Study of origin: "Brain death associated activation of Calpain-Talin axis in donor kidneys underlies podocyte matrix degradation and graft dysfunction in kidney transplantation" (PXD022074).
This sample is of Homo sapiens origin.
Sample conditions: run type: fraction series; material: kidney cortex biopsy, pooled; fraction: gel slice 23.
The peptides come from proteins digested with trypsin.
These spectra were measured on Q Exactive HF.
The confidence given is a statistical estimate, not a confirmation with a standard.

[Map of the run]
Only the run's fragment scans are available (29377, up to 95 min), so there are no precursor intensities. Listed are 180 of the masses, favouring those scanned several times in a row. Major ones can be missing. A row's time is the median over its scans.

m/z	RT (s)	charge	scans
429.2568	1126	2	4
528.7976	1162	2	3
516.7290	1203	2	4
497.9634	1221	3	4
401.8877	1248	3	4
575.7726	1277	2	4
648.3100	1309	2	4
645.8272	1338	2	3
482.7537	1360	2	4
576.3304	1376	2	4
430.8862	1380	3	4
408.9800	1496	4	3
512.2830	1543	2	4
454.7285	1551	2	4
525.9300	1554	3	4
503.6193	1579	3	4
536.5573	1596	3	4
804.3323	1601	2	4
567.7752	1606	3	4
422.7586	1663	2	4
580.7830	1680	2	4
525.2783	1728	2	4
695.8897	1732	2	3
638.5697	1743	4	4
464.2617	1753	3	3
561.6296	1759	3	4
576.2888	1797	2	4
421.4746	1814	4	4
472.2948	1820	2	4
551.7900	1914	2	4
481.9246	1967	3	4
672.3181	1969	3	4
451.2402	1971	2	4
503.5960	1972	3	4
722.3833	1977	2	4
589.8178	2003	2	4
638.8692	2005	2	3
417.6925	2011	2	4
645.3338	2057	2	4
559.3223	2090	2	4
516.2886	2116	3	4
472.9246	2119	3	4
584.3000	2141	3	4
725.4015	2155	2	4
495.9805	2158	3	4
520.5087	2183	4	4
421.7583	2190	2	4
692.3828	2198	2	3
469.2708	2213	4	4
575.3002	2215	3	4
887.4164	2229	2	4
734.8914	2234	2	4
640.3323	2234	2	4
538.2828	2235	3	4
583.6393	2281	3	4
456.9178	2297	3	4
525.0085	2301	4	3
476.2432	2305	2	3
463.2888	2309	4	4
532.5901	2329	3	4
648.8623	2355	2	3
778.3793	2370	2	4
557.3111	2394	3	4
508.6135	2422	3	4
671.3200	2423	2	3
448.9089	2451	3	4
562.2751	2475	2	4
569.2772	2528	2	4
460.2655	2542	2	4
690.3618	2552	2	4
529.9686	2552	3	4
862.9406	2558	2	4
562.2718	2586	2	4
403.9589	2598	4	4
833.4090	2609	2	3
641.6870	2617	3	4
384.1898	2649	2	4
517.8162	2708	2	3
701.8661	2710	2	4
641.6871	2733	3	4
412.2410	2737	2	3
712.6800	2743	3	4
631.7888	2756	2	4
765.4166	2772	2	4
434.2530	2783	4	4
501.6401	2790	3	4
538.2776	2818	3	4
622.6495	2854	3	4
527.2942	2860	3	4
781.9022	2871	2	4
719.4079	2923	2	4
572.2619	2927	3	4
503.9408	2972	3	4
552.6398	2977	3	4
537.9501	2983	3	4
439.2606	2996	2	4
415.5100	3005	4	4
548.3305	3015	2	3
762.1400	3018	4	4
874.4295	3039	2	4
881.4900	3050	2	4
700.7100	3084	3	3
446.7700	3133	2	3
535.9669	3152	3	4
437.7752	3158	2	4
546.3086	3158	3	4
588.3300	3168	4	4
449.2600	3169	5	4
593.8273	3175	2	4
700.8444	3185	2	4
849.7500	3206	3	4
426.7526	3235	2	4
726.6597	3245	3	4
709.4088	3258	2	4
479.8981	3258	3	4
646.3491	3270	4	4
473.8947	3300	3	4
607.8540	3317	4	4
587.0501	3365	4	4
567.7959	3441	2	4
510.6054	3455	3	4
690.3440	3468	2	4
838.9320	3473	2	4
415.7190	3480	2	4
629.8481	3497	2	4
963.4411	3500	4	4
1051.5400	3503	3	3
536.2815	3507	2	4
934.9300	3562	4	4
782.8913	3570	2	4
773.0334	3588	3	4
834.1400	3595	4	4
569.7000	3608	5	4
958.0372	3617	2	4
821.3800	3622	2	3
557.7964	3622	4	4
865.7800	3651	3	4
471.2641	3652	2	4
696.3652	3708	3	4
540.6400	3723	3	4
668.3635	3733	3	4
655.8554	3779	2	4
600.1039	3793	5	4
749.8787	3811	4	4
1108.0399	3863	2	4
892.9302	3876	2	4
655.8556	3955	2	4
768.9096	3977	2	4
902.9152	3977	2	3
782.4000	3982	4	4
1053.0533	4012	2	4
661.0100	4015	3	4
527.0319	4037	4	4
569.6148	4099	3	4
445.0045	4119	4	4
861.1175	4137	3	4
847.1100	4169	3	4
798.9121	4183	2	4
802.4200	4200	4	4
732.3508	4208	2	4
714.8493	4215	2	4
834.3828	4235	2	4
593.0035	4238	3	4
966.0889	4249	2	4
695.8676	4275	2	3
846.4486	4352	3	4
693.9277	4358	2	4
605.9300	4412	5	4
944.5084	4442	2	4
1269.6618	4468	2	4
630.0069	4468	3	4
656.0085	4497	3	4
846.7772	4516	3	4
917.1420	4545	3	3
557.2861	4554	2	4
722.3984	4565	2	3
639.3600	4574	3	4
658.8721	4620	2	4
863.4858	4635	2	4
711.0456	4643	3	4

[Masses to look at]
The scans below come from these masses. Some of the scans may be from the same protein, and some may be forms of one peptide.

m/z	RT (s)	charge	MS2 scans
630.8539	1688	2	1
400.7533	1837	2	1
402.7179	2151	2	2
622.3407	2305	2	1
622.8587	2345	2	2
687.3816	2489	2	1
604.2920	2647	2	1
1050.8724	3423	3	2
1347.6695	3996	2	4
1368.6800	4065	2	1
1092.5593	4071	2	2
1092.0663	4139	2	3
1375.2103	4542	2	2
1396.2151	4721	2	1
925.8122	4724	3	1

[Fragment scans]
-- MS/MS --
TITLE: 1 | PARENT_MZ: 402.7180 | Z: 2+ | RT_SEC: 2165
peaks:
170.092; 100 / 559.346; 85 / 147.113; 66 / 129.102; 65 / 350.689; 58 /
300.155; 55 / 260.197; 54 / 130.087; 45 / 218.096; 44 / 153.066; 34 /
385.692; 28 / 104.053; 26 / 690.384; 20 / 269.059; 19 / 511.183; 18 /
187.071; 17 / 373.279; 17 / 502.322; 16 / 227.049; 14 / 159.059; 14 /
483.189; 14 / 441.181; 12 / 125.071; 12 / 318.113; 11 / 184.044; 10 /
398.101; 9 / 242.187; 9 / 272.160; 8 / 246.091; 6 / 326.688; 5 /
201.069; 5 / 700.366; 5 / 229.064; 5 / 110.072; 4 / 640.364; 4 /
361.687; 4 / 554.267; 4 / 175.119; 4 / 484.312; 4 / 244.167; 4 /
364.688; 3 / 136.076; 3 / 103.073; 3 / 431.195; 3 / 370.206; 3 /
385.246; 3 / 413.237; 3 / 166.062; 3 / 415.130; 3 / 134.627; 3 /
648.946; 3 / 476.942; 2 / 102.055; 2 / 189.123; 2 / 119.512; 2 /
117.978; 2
Annotated peaks:
- y1 +K, 147.113
- y2 +L, 260.197
- y3 +I, 373.279
- y4 +E, 502.322
- y5 +G, 559.346
- y6 +M, 690.384
- b2 +NM, 246.091
- y1-H2O, 129.102
- y1-NH3, 130.087
- y2-H2O, 242.187
- y4-H2O, 484.312
- b2-NH3, 229.064
- b4-NH3, 415.130
- a2, 218.096
- int GEI, 300.155
- int MGE, 318.113
- int GEIL, 413.237
- int MGEI, 431.195
- immonium E, 102.055
- immonium M, 104.053
Sequence: NMGEILK
Certainty: 99%

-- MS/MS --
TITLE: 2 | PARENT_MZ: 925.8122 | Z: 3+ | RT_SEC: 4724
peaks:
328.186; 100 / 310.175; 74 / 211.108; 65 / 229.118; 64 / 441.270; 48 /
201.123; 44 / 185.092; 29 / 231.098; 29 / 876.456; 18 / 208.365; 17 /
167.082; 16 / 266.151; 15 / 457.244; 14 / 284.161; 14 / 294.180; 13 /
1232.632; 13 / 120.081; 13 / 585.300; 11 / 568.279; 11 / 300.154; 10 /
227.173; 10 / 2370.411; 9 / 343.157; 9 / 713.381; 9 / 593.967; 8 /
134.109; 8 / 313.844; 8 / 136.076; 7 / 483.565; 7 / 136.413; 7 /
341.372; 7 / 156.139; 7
Annotated peaks:
- y2 +FK, 294.180
- y3 +Y, 457.244
- y4 +Q, 585.300
- y6 +YK, 876.456
- y9 +NEI, 1232.632
- b2 +[+26.0157]-TT, 229.118
- b3 +V, 328.186
- b4 +L, 441.270
- y4-NH3, 568.279
- b2-H2O, 211.108
- b3-H2O, 310.175
- a2, 201.123
- int LL, 227.173
- int LAD, 300.154
- immonium F, 120.081
- immonium Y, 136.076
Sequence: [+26.0157]-TTVLLADINDFNTVNEIYKQYFK
Certainty: 40%

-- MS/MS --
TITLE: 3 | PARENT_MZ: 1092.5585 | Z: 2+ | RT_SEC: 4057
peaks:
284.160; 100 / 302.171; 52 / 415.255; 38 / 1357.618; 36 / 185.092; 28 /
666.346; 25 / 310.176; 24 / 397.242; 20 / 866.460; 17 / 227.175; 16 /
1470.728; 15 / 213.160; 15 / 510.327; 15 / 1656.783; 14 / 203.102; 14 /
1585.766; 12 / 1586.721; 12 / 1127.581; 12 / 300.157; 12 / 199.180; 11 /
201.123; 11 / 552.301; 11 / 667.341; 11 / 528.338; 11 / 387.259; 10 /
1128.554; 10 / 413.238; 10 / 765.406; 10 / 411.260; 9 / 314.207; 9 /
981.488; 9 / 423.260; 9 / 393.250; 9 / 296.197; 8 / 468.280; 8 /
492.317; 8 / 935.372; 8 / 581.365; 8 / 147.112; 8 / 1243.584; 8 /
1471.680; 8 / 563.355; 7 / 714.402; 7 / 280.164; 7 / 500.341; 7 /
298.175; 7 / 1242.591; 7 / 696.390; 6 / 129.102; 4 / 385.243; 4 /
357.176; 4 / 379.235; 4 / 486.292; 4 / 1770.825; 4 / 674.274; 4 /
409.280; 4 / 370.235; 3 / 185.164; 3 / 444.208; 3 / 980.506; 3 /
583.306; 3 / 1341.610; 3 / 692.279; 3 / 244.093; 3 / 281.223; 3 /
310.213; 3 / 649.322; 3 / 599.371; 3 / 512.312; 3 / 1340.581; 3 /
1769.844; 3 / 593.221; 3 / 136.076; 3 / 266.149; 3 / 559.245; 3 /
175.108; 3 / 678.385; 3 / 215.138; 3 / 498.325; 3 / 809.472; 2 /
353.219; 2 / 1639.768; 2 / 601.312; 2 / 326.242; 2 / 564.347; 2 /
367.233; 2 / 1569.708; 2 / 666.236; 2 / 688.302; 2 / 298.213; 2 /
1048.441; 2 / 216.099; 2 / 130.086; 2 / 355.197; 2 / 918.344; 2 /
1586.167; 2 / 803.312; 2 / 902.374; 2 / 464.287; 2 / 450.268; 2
Annotated peaks:
- y1 +K, 147.112
- y2 +Y, 310.176
- y3 +I, 423.260
- y4 +E, 552.301
- y5 +N, 666.346
- y6 +V, 765.406
- y7 +T, 866.460
- y8 +N[+0.9840], 981.488
- y9 +F, 1128.554
- y10 +D, 1243.584
- y11 +N, 1357.618
- y14 +ADI, 1656.783
- y15 +L, 1769.844
- b2 +TT, 203.102
- b3 +V, 302.171
- b4 +L, 415.255
- b5 +L, 528.338
- b6 +A, 599.371
- b7 +D, 714.402
- y1-H2O, 129.102
- y1-NH3, 130.086
- y5-NH3, 649.322
- b2-H2O, 185.092
- b3-H2O, 284.160
- b4-H2O, 397.242
- b5-H2O, 510.327
- b6-H2O, 581.365
- b7-H2O, 696.390
- b8-H2O, 809.472
- a2, 175.108
- a4, 387.259
- a5, 500.341
- int VL-CO, 185.164
- int LL-CO, 199.180
- int TV, 201.123
- int VL, 213.160
- int NE-CO, 216.099
- int LL, 227.175
- int NE, 244.093
- int TVL-H2O, 296.197
- int LLA, 298.213
- int LAD, 300.157
- int TVL, 314.207
- int VLL, 326.242
- int NEI, 357.176
- int LLAD, 413.238
- int TVNE, 444.208
- immonium Y, 136.076
Sequence: TTVLLADINDFN[+0.9840]TVNEIYK
Certainty: 95%

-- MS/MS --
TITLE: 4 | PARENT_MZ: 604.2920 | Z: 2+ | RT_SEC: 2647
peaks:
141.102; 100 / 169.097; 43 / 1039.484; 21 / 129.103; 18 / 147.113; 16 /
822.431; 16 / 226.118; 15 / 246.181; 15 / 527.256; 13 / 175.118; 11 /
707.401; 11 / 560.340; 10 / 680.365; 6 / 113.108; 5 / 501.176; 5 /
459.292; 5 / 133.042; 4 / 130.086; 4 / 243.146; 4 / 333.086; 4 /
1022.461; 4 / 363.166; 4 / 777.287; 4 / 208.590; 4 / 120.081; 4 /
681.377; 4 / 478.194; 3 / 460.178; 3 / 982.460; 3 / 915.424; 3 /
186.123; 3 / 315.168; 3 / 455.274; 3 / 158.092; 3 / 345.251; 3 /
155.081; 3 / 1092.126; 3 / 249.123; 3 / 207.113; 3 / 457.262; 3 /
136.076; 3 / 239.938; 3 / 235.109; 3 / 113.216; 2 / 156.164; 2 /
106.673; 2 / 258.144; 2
Annotated peaks:
- y1 +K, 147.113
- y2 +V, 246.181
- y3 +V, 345.251
- y4 +N, 459.292
- y5 +T, 560.340
- y6 +F, 707.401
- y7 +D, 822.431
- y8 +C[+57.0215], 982.460
- y9 +G, 1039.484
- b2 +[+26.0157]-AA, 169.097
- b3 +G, 226.118
- b5 +C[+57.0215]D, 501.176
- y1-H2O, 129.103
- y1-NH3, 130.086
- y9-NH3, 1022.461
- a2, 141.102
- int FT, 249.123
- int TNV, 315.168
- int GC[+57.0215]D, 333.086
- int FTN, 363.166
- int DFTN, 478.194
- immonium F, 120.081
- immonium C(cam), 133.042
Sequence: [+26.0157]-AAGC[+57.0215]DFTNVVK
Certainty: 85%

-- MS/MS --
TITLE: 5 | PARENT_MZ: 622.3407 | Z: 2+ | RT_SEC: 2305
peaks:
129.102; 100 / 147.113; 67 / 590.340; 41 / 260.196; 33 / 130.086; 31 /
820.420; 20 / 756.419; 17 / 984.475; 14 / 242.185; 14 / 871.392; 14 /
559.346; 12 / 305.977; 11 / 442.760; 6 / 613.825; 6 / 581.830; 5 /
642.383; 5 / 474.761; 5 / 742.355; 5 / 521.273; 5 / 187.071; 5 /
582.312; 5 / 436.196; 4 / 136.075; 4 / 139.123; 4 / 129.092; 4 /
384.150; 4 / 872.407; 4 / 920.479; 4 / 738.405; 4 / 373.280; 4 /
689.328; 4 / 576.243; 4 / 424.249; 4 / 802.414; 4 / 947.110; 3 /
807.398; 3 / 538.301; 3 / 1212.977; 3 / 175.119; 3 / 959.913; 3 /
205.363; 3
Compared with scan 1, the neutral mass is about 439.25 Da heavier. Recurring here: scan 1's y1, y2, y3 and y5.
Annotated peaks:
- y1 +K, 147.113
- y2 +L, 260.196
- y3 +I, 373.280
- y5 +GE, 559.346
- y7 +NM[+15.9949], 820.420
- y8++ +K, 474.761
- b4, 424.249
- b5 +N, 538.301
- b7 +M[+15.9949]G, 742.355
- b8 +E, 871.392
- b8++, 436.196
- b9 +I, 984.475
- y1-H2O, 129.102
- y1-NH3, 130.086
- y2-H2O, 242.185
- y6-CH4SO, 642.383
- y7-CH4SO, 756.419
- y7-H2O, 802.414
- y8-CH4SO++, 442.760
- b5-NH3, 521.273
- b8-CH4SO, 807.398
- b9-CH4SO, 920.479
- precursor-CH4SO++, 590.340
- precursor-NH3++, 613.825
- int GE, 187.071
Sequence: [-17.0265]-QALKNM[+15.9949]GEILK
Certainty: 99%

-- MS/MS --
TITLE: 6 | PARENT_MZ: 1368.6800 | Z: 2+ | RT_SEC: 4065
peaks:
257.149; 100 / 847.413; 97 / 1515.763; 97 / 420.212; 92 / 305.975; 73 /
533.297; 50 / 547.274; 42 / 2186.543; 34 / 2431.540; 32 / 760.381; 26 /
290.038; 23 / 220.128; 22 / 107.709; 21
Annotated peaks:
- y5, 547.274
- y8 +GGV, 760.381
- y9 +S, 847.413
- y16, 1515.763
- b2 +[+42.0106]-TI, 257.149
- b3 +Y, 420.212
- b4 +I, 533.297
Sequence: [+42.0106]-TIYISGQIGMDPSSGQLVSGGVAEEAK
Certainty: 40%

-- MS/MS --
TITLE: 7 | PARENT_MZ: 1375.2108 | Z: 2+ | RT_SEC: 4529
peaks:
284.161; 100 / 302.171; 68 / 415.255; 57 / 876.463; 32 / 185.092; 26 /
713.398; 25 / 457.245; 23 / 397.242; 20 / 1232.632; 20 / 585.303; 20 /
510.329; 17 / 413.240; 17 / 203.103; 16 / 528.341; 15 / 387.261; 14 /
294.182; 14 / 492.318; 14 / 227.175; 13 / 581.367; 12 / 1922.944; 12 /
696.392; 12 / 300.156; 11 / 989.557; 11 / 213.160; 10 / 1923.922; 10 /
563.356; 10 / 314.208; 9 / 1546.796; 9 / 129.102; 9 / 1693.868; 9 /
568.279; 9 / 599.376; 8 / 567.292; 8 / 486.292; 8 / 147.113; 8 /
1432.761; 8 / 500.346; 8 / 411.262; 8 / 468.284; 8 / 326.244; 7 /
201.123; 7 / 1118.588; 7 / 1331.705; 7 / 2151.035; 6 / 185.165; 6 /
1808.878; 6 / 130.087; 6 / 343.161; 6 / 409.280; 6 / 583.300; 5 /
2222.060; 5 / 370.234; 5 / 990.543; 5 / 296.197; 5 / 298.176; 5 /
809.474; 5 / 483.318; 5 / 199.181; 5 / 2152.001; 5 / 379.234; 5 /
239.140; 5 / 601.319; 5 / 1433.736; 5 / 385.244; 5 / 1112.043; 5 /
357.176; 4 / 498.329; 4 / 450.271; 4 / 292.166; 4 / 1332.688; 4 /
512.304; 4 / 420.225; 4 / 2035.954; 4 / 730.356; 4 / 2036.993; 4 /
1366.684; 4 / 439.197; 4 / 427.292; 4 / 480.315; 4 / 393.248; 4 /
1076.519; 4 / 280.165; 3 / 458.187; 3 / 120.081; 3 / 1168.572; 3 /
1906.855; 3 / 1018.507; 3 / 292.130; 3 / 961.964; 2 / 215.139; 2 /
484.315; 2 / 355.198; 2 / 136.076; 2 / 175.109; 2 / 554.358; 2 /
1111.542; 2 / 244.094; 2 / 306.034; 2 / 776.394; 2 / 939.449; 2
Compared with scan 3, this peptide measures about 565.30 Da heavier. Recurring here: scan 3's b2, b3, b4, b5, b6 and y1. Moved by the same mass: scan 3's y8 to 1546.796 (y12 here), y9 to 1693.868 (y13 here), y10 to 1808.878 (y14 here), y11 to 1922.944 (y15 here), y14 to 2222.060 (y18 here).
Annotated peaks:
- y1 +K, 147.113
- y2 +F, 294.182
- y3 +Y, 457.245
- y4 +Q, 585.303
- y5 +K, 713.398
- y6 +Y, 876.463
- y7 +I, 989.557
- y8 +E, 1118.588
- y9 +N, 1232.632
- y10 +V, 1331.705
- y11 +T, 1432.761
- y12 +N, 1546.796
- y13 +F, 1693.868
- y14 +D, 1808.878
- y15 +N, 1922.944
- y15++, 961.964
- y16++ +I, 1018.507
- y17 +D, 2151.035
- y18 +A, 2222.060
- y18++, 1111.542
- b2 +TT, 203.103
- b3 +V, 302.171
- b4 +L, 415.255
- b5 +L, 528.341
- b6 +A, 599.376
- b18, 2036.993
- y1-H2O, 129.102
- y1-NH3, 130.087
- y4-H2O, 567.292
- y4-NH3, 568.279
- b2-H2O, 185.092
- b3-H2O, 284.161
- b4-H2O, 397.242
- b5-H2O, 510.329
- b6-H2O, 581.367
- b7-H2O, 696.392
- b8-H2O, 809.474
- a2, 175.109
- a4, 387.261
- a5, 500.346
- precursor-NH3++, 1366.684
- int VL-CO, 185.165
- int LL-CO, 199.181
- int TV, 201.123
- int VL, 213.160
- int LL, 227.175
- int NE, 244.094
- int QY, 292.130
- int YK, 292.166
- int TVL-H2O, 296.197
- int LAD, 300.156
- int TVL, 314.208
- int VLL, 326.244
- int DIN, 343.161
- int NEI, 357.176
- int LLAD, 413.240
- int YKQ, 420.225
- int TVLL, 427.292
- int QYF, 439.197
- int DIND, 458.187
- immonium F, 120.081
- immonium Y, 136.076
- y18++ isotope, 1112.043
Sequence: TTVLLADINDFNTVNEIYKQYFK
Certainty: 99%

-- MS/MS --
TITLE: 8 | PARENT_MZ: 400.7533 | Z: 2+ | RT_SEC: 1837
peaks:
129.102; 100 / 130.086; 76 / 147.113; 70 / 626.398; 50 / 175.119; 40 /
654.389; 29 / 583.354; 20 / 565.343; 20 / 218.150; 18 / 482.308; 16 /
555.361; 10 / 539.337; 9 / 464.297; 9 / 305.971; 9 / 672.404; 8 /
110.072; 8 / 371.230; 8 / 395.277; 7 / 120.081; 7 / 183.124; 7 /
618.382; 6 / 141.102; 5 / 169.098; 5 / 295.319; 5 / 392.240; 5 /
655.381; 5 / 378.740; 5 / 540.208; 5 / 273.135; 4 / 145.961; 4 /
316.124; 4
Annotated peaks:
- y1 +K, 147.113
- y2 +A, 218.150
- y6, 618.382
- b1 +[+26.0157]-R, 183.124
- b3 +VI, 395.277
- b4 +S, 482.308
- b5 +T, 583.354
- b6 +A, 654.389
- y1-H2O, 129.102
- y1-NH3, 130.086
- b4-H2O, 464.297
- b5-H2O, 565.343
- a5, 555.361
- a6, 626.398
- precursor-NH3++, 392.240
Sequence: [+26.0157]-RVISTAK
Certainty: 90%

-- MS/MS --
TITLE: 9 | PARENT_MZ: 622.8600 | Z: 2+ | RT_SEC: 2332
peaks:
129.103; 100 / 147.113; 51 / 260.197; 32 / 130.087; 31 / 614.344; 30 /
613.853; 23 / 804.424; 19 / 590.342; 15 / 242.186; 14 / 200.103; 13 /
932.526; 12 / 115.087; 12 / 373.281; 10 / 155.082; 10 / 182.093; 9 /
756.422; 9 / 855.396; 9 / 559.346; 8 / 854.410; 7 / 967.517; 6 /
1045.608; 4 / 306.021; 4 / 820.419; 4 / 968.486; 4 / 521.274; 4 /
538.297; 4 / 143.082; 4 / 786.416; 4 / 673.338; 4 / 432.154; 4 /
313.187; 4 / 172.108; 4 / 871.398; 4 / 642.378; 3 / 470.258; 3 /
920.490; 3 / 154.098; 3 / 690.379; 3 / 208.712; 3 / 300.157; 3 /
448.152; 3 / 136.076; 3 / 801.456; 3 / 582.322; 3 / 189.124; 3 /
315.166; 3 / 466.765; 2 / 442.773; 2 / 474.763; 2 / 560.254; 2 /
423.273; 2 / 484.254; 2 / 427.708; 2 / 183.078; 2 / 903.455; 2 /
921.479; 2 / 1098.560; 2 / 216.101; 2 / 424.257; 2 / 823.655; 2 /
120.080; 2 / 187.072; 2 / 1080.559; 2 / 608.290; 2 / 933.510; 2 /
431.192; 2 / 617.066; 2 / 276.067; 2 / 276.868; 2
Against scan 1, the neutral mass is about 440.28 Da heavier. Recurring here: that scan's y1, y2, y3, y5 and y6.
Annotated peaks:
- y1 +K, 147.113
- y2 +L, 260.197
- y3 +I, 373.281
- y5 +GE, 559.346
- y6 +M, 690.379
- y7 +N, 804.424
- y8 +K, 932.526
- y8++, 466.765
- y9 +L, 1045.608
- b2 +QA, 200.103
- b3 +L, 313.187
- y1-H2O, 129.103
- y1-NH3, 130.087
- y2-H2O, 242.186
- y7-H2O, 786.416
- b2-H2O, 182.093
- b2-NH3, 183.078
- b4-H2O, 423.273
- b4-NH3, 424.257
- b5-NH3, 538.297
- b8-NH3, 855.396
- b8-H2O++, 427.708
- b9-NH3, 968.486
- b9-H2O++, 484.254
- a2, 172.108
- precursor-H2O++, 613.853
- precursor-NH3++, 614.344
- int GE, 187.072
- int GEI, 300.157
- int MGEI, 431.192
- int NMGE, 432.154
Sequence: QALKNMGEILK
Certainty: 90%

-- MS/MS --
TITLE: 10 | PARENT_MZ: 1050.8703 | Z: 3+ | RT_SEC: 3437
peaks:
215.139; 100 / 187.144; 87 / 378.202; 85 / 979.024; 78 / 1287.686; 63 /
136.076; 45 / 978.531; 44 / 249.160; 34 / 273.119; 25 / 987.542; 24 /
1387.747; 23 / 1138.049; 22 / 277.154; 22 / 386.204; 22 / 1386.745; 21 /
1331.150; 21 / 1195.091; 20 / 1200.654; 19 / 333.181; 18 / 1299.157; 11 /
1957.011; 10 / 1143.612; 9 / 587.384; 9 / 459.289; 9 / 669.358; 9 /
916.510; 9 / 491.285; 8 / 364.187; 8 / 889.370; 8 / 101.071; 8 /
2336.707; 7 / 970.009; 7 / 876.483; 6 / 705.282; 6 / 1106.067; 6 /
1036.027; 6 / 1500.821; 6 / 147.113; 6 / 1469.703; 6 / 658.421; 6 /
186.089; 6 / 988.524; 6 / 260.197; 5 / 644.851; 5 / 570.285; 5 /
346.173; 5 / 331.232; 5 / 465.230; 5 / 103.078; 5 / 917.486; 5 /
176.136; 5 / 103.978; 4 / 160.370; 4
Annotated peaks:
- y1 +K, 147.113
- y2 +L, 260.197
- y3 +A, 331.232
- y4 +Q, 459.289
- y5 +K, 587.384
- y6 +A, 658.421
- y8 +EE, 916.510
- y9 +A, 987.542
- y12 +GGV, 1200.654
- y13 +S, 1287.686
- y14 +V, 1386.745
- y20++, 978.531
- y21++ +D, 1036.027
- y23++ +GM[+15.9949], 1138.049
- b2 +TI, 215.139
- b3 +Y, 378.202
- b4 +I, 491.285
- b8, 876.483
- y20-NH3++, 970.009
- y23-CH4SO++, 1106.067
- a2, 187.144
- int IY-CO, 249.160
- int SGQ, 273.119
- int IY, 277.154
- int YIS-H2O, 346.173
- int YIS, 364.187
- int ISGQ, 386.204
- int PSSGQL, 570.285
- immonium Q, 101.071
- immonium Y, 136.076
- y20++ isotope, 979.024
- y14 isotope, 1387.747
Sequence: TIYISGQIGM[+15.9949]DPSSGQLVSGGVAEEAKQALK
Certainty: 99%

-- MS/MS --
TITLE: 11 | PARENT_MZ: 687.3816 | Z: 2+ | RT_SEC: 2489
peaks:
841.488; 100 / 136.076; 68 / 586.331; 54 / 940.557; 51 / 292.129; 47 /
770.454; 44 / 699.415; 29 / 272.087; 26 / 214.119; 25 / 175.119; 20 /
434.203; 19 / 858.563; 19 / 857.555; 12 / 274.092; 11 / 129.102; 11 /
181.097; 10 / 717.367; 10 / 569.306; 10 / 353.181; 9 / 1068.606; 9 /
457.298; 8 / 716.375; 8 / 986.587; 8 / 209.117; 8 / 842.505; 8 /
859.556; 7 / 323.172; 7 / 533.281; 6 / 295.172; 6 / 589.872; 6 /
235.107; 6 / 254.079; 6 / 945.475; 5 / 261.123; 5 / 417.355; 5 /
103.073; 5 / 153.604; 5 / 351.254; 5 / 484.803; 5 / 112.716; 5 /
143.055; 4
Annotated peaks:
- y1 +R, 175.119
- y5, 586.331
- y6 +L, 699.415
- y7 +A, 770.454
- y8 +A, 841.488
- y9 +V, 940.557
- y10 +Q, 1068.606
- b4, 434.203
- y5-NH3, 569.306
- int AY, 235.107
- int YQ, 292.129
- immonium Y, 136.076
Sequence: AAYQVAALPK[+42.0106]GSR
Certainty: 90%

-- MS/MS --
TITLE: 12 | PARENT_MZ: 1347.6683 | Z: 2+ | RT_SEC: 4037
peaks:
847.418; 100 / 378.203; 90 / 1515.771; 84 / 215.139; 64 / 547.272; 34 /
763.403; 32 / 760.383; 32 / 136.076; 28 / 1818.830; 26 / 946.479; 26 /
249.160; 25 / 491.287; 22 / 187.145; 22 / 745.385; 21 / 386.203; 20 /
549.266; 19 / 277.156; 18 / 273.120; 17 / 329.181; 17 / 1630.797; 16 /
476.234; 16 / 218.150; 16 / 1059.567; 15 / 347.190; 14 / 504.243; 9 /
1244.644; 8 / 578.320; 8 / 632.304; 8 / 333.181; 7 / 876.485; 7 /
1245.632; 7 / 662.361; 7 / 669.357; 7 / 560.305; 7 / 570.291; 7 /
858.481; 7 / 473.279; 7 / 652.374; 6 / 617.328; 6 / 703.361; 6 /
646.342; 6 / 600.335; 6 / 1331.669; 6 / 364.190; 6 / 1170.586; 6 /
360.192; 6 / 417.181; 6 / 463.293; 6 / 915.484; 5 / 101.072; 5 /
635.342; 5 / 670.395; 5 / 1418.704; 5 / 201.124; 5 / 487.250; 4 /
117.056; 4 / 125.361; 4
Against scan 10, this peptide measures about 456.27 Da lighter. Recurring here: that scan's b2, b3, b4 and b8.
Annotated peaks:
- y2 +AK, 218.150
- y3 +E, 347.190
- y4 +E, 476.234
- y5 +A, 547.272
- y6 +V, 646.342
- y7 +G, 703.361
- y8 +G, 760.383
- y9 +S, 847.418
- y10 +V, 946.479
- y11 +L, 1059.567
- y13 +GQ, 1244.644
- y14 +S, 1331.669
- y15 +S, 1418.704
- y16 +P, 1515.771
- y17 +D, 1630.797
- b2 +TI, 215.139
- b3 +Y, 378.203
- b4 +I, 491.287
- b5 +S, 578.320
- b6 +G, 635.342
- b7 +Q, 763.403
- b8 +I, 876.485
- y2-NH3, 201.124
- y3-H2O, 329.181
- y12-NH3, 1170.586
- b3-H2O, 360.192
- b4-H2O, 473.279
- b5-H2O, 560.305
- b6-H2O, 617.328
- b7-H2O, 745.385
- b8-H2O, 858.481
- b9-H2O, 915.484
- a2, 187.145
- a4, 463.293
- int IY-CO, 249.160
- int SGQ, 273.120
- int IY, 277.156
- int ISGQ, 386.203
- int IGMD, 417.181
- int PSSGQL, 570.291
- immonium Q, 101.072
- immonium Y, 136.076
Sequence: TIYISGQIGMDPSSGQLVSGGVAEEAK
Certainty: 99%

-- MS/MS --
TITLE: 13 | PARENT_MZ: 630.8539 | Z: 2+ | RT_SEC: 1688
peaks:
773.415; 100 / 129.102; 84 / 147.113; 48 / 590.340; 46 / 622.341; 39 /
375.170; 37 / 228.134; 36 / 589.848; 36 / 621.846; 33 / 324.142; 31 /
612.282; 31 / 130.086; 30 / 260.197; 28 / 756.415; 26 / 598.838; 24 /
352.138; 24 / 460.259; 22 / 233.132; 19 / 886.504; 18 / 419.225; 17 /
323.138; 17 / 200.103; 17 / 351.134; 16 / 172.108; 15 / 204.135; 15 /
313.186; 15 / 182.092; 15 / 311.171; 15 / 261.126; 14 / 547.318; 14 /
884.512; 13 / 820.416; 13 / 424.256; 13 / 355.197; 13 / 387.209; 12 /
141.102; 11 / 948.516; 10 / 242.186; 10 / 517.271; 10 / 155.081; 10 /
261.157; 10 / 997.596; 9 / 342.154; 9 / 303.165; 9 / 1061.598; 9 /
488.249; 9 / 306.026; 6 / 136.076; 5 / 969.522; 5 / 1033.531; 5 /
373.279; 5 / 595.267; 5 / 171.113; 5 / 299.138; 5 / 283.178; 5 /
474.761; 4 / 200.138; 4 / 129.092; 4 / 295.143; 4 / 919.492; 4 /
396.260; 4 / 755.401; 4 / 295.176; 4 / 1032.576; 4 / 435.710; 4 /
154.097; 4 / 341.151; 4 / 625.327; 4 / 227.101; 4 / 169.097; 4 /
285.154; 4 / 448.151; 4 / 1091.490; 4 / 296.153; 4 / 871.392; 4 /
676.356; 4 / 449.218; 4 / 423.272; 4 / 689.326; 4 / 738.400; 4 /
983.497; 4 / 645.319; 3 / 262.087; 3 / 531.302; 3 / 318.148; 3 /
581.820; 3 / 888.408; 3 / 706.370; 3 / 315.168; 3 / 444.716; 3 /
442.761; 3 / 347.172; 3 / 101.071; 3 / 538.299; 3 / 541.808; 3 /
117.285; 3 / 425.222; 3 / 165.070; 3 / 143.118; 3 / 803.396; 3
Compared with scan 9, the neutral mass is about 15.99 Da heavier. Recurring here: scan 9's b2, b3, y1, y2 and y3. Moved by the same mass, divided by the ion's charge: that scan's y6 to 706.370, y7 to 820.416, y8 to 948.516, y8++ to 474.761, y9 to 1061.598.
Annotated peaks:
- y1 +K, 147.113
- y2 +L, 260.197
- y3 +I, 373.279
- y6 +M[+15.9949]GE, 706.370
- y7 +N, 820.416
- y8 +K, 948.516
- y8++, 474.761
- y9 +L, 1061.598
- y9++, 531.302
- b2 +QA, 200.103
- b3 +L, 313.186
- b8, 888.408
- b8++, 444.716
- y1-H2O, 129.102
- y1-NH3, 130.086
- y2-H2O, 242.186
- y7-NH3, 803.396
- y8-CH4SO, 884.512
- y8-CH4SO++, 442.761
- y9-CH4SO, 997.596
- b2-H2O, 182.092
- b3-H2O, 295.176
- b4-H2O, 423.272
- b4-NH3, 424.256
- b5-NH3, 538.299
- b8-NH3, 871.392
- b8-H2O++, 435.710
- b9-H2O, 983.497
- a1, 101.071
- a2, 172.108
- precursor-H2O++, 621.846
- precursor-NH3++, 622.341
Sequence: QALKNM[+15.9949]GEILK
Certainty: 99%

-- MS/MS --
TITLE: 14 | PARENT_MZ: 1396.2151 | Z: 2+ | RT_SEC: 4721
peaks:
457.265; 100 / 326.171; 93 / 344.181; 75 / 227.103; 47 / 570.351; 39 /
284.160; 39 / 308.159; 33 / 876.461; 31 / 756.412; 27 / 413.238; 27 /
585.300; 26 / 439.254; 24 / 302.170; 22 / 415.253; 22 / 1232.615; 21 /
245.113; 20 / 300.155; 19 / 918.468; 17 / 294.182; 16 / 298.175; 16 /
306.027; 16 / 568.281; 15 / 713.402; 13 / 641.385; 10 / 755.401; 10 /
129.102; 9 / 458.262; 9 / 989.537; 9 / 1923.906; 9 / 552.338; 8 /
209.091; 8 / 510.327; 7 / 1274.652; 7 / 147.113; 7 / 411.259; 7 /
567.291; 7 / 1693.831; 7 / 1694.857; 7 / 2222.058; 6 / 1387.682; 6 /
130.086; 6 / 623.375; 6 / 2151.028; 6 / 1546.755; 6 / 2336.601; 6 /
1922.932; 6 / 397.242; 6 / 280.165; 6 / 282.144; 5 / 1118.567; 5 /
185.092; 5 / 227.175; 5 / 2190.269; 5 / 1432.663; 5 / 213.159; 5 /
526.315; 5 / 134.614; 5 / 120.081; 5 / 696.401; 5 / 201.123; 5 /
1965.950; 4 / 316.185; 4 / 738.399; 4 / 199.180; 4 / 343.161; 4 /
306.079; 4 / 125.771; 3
Compared with scan 7, the neutral mass is about 42.01 Da heavier. Recurring here: scan 7's y6, y7, y8, y9, y13, y15, y17 and y18. Shifted by that mass: scan 7's b2 to 245.113, b3 to 344.181, b4 to 457.265, b5 to 570.351, b6 to 641.385.
Annotated peaks:
- y1 +K, 147.113
- y2 +F, 294.182
- y4 +QY, 585.300
- y5 +K, 713.402
- y6 +Y, 876.461
- y7 +I, 989.537
- y8 +E, 1118.567
- y9 +N, 1232.615
- y13, 1693.831
- y15 +ND, 1922.932
- y17 +DI, 2151.028
- y18 +A, 2222.058
- b2 +[+42.0106]-TT, 245.113
- b3 +V, 344.181
- b4 +L, 457.265
- b5 +L, 570.351
- b6 +A, 641.385
- b7 +D, 756.412
- y1-H2O, 129.102
- y1-NH3, 130.086
- y4-H2O, 567.291
- y4-NH3, 568.281
- b2-H2O, 227.103
- b3-H2O, 326.171
- b4-H2O, 439.254
- b5-H2O, 552.338
- b6-H2O, 623.375
- b7-H2O, 738.399
- a3, 316.185
- precursor-NH3++, 1387.682
- int LL-CO, 199.180
- int TV, 201.123
- int VL, 213.159
- int LL, 227.175
- int LAD, 300.155
- int DIN, 343.161
- int LLAD, 413.238
- immonium F, 120.081
Sequence: [+42.0106]-TTVLLADINDFNTVNEIYKQYFK
Certainty: 90%

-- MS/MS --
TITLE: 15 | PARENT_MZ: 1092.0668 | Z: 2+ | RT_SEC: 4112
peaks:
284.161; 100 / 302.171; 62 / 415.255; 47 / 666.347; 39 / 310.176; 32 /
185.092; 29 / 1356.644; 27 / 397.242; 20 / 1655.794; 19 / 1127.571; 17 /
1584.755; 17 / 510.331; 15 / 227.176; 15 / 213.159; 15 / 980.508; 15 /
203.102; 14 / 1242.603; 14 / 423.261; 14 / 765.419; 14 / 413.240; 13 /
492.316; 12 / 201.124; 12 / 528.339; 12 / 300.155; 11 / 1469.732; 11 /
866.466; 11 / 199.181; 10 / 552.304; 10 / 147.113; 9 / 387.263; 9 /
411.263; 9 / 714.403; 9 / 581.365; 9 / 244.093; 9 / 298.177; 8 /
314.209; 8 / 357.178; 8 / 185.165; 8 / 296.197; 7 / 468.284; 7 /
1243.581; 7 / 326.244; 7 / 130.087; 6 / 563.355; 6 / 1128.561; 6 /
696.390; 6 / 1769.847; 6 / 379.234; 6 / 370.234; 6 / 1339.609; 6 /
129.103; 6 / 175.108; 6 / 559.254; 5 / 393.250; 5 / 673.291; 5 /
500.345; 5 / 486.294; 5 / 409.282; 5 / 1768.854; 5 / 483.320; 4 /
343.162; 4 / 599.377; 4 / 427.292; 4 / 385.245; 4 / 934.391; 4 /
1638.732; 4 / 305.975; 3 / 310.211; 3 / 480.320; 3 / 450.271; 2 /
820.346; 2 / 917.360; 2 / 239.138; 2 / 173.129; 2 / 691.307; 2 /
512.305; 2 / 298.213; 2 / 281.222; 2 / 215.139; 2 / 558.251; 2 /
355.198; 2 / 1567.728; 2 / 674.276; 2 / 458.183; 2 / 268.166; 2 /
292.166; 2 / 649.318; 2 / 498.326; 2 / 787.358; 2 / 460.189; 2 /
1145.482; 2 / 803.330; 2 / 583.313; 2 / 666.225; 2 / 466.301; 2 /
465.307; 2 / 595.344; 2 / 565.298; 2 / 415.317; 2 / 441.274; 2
Compared with scan 3, this peptide measures about 0.98 Da lighter. Shared peaks include scan 3's b7, y1, y2, y3, y4, y5, y6 and y7. Moved by the same mass: that scan's y8 to 980.508, y9 to 1127.571, y10 to 1242.603, y11 to 1356.644, y14 to 1655.794.
Annotated peaks:
- y1 +K, 147.113
- y2 +Y, 310.176
- y3 +I, 423.261
- y4 +E, 552.304
- y5 +N, 666.347
- y6 +V, 765.419
- y7 +T, 866.466
- y8 +N, 980.508
- y9 +F, 1127.571
- y10 +D, 1242.603
- y11 +N, 1356.644
- y12 +I, 1469.732
- y13 +D, 1584.755
- y14 +A, 1655.794
- b2 +TT, 203.102
- b3 +V, 302.171
- b4 +L, 415.255
- b5 +L, 528.339
- b6 +A, 599.377
- b7 +D, 714.403
- y1-H2O, 129.103
- y1-NH3, 130.087
- y2-H2O, 292.166
- y5-NH3, 649.318
- y11-NH3, 1339.609
- y13-NH3, 1567.728
- b2-H2O, 185.092
- b3-H2O, 284.161
- b4-H2O, 397.242
- b5-H2O, 510.331
- b6-H2O, 581.365
- b7-H2O, 696.390
- a2, 175.108
- a4, 387.263
- a5, 500.345
- int TV-CO, 173.129
- int VL-CO, 185.165
- int LL-CO, 199.181
- int TV, 201.124
- int VL, 213.159
- int LL, 227.176
- int NE, 244.093
- int TVL-H2O, 296.197
- int LLA, 298.213
- int LAD, 300.155
- int TVL, 314.209
- int VLL, 326.244
- int DIN, 343.162
- int NEI, 357.178
- int LLAD, 413.240
- int TVLL, 427.292
Sequence: TTVLLADINDFNTVNEIYK
Certainty: 99%

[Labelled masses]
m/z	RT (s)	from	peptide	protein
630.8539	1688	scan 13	QALKNM[+15.9949]GEILK	RIDA
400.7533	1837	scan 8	[+26.0157]-RVISTAK	RIDA
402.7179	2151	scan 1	NMGEILK	RIDA
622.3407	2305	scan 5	[-17.0265]-QALKNM[+15.9949]GEILK	RIDA
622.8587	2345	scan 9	QALKNMGEILK	RIDA
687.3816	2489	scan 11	AAYQVAALPK[+42.0106]GSR	RIDA
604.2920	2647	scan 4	[+26.0157]-AAGC[+57.0215]DFTNVVK	RIDA
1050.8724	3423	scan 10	TIYISGQIGM[+15.9949]DPSSGQLVSGGVAEEAKQALK	RIDA
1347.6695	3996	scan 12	TIYISGQIGMDPSSGQLVSGGVAEEAK	RIDA
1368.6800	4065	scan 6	[+42.0106]-TIYISGQIGMDPSSGQLVSGGVAEEAK (only a guess)	RIDA, if the peptide is right
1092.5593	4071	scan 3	TTVLLADINDFN[+0.9840]TVNEIYK	RIDA
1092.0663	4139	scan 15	TTVLLADINDFNTVNEIYK	RIDA
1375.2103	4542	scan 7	TTVLLADINDFNTVNEIYKQYFK	RIDA
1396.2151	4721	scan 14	[+42.0106]-TTVLLADINDFNTVNEIYKQYFK	RIDA
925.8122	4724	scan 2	[+26.0157]-TTVLLADINDFNTVNEIYKQYFK (only a guess)	RIDA, if the peptide is right

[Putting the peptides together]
- Scans 1, 3, 4, 5, 7, 8, 9, 10, 11, 12, 13, 14 and 15: 9 peptides of 2-iminobutanoate/2-iminopropanoate deaminase (RIDA, P52758). These scans cover residues 7-13, 30-101 and 108-120 of its 137 residues. Scans 2 and 6 may belong here too.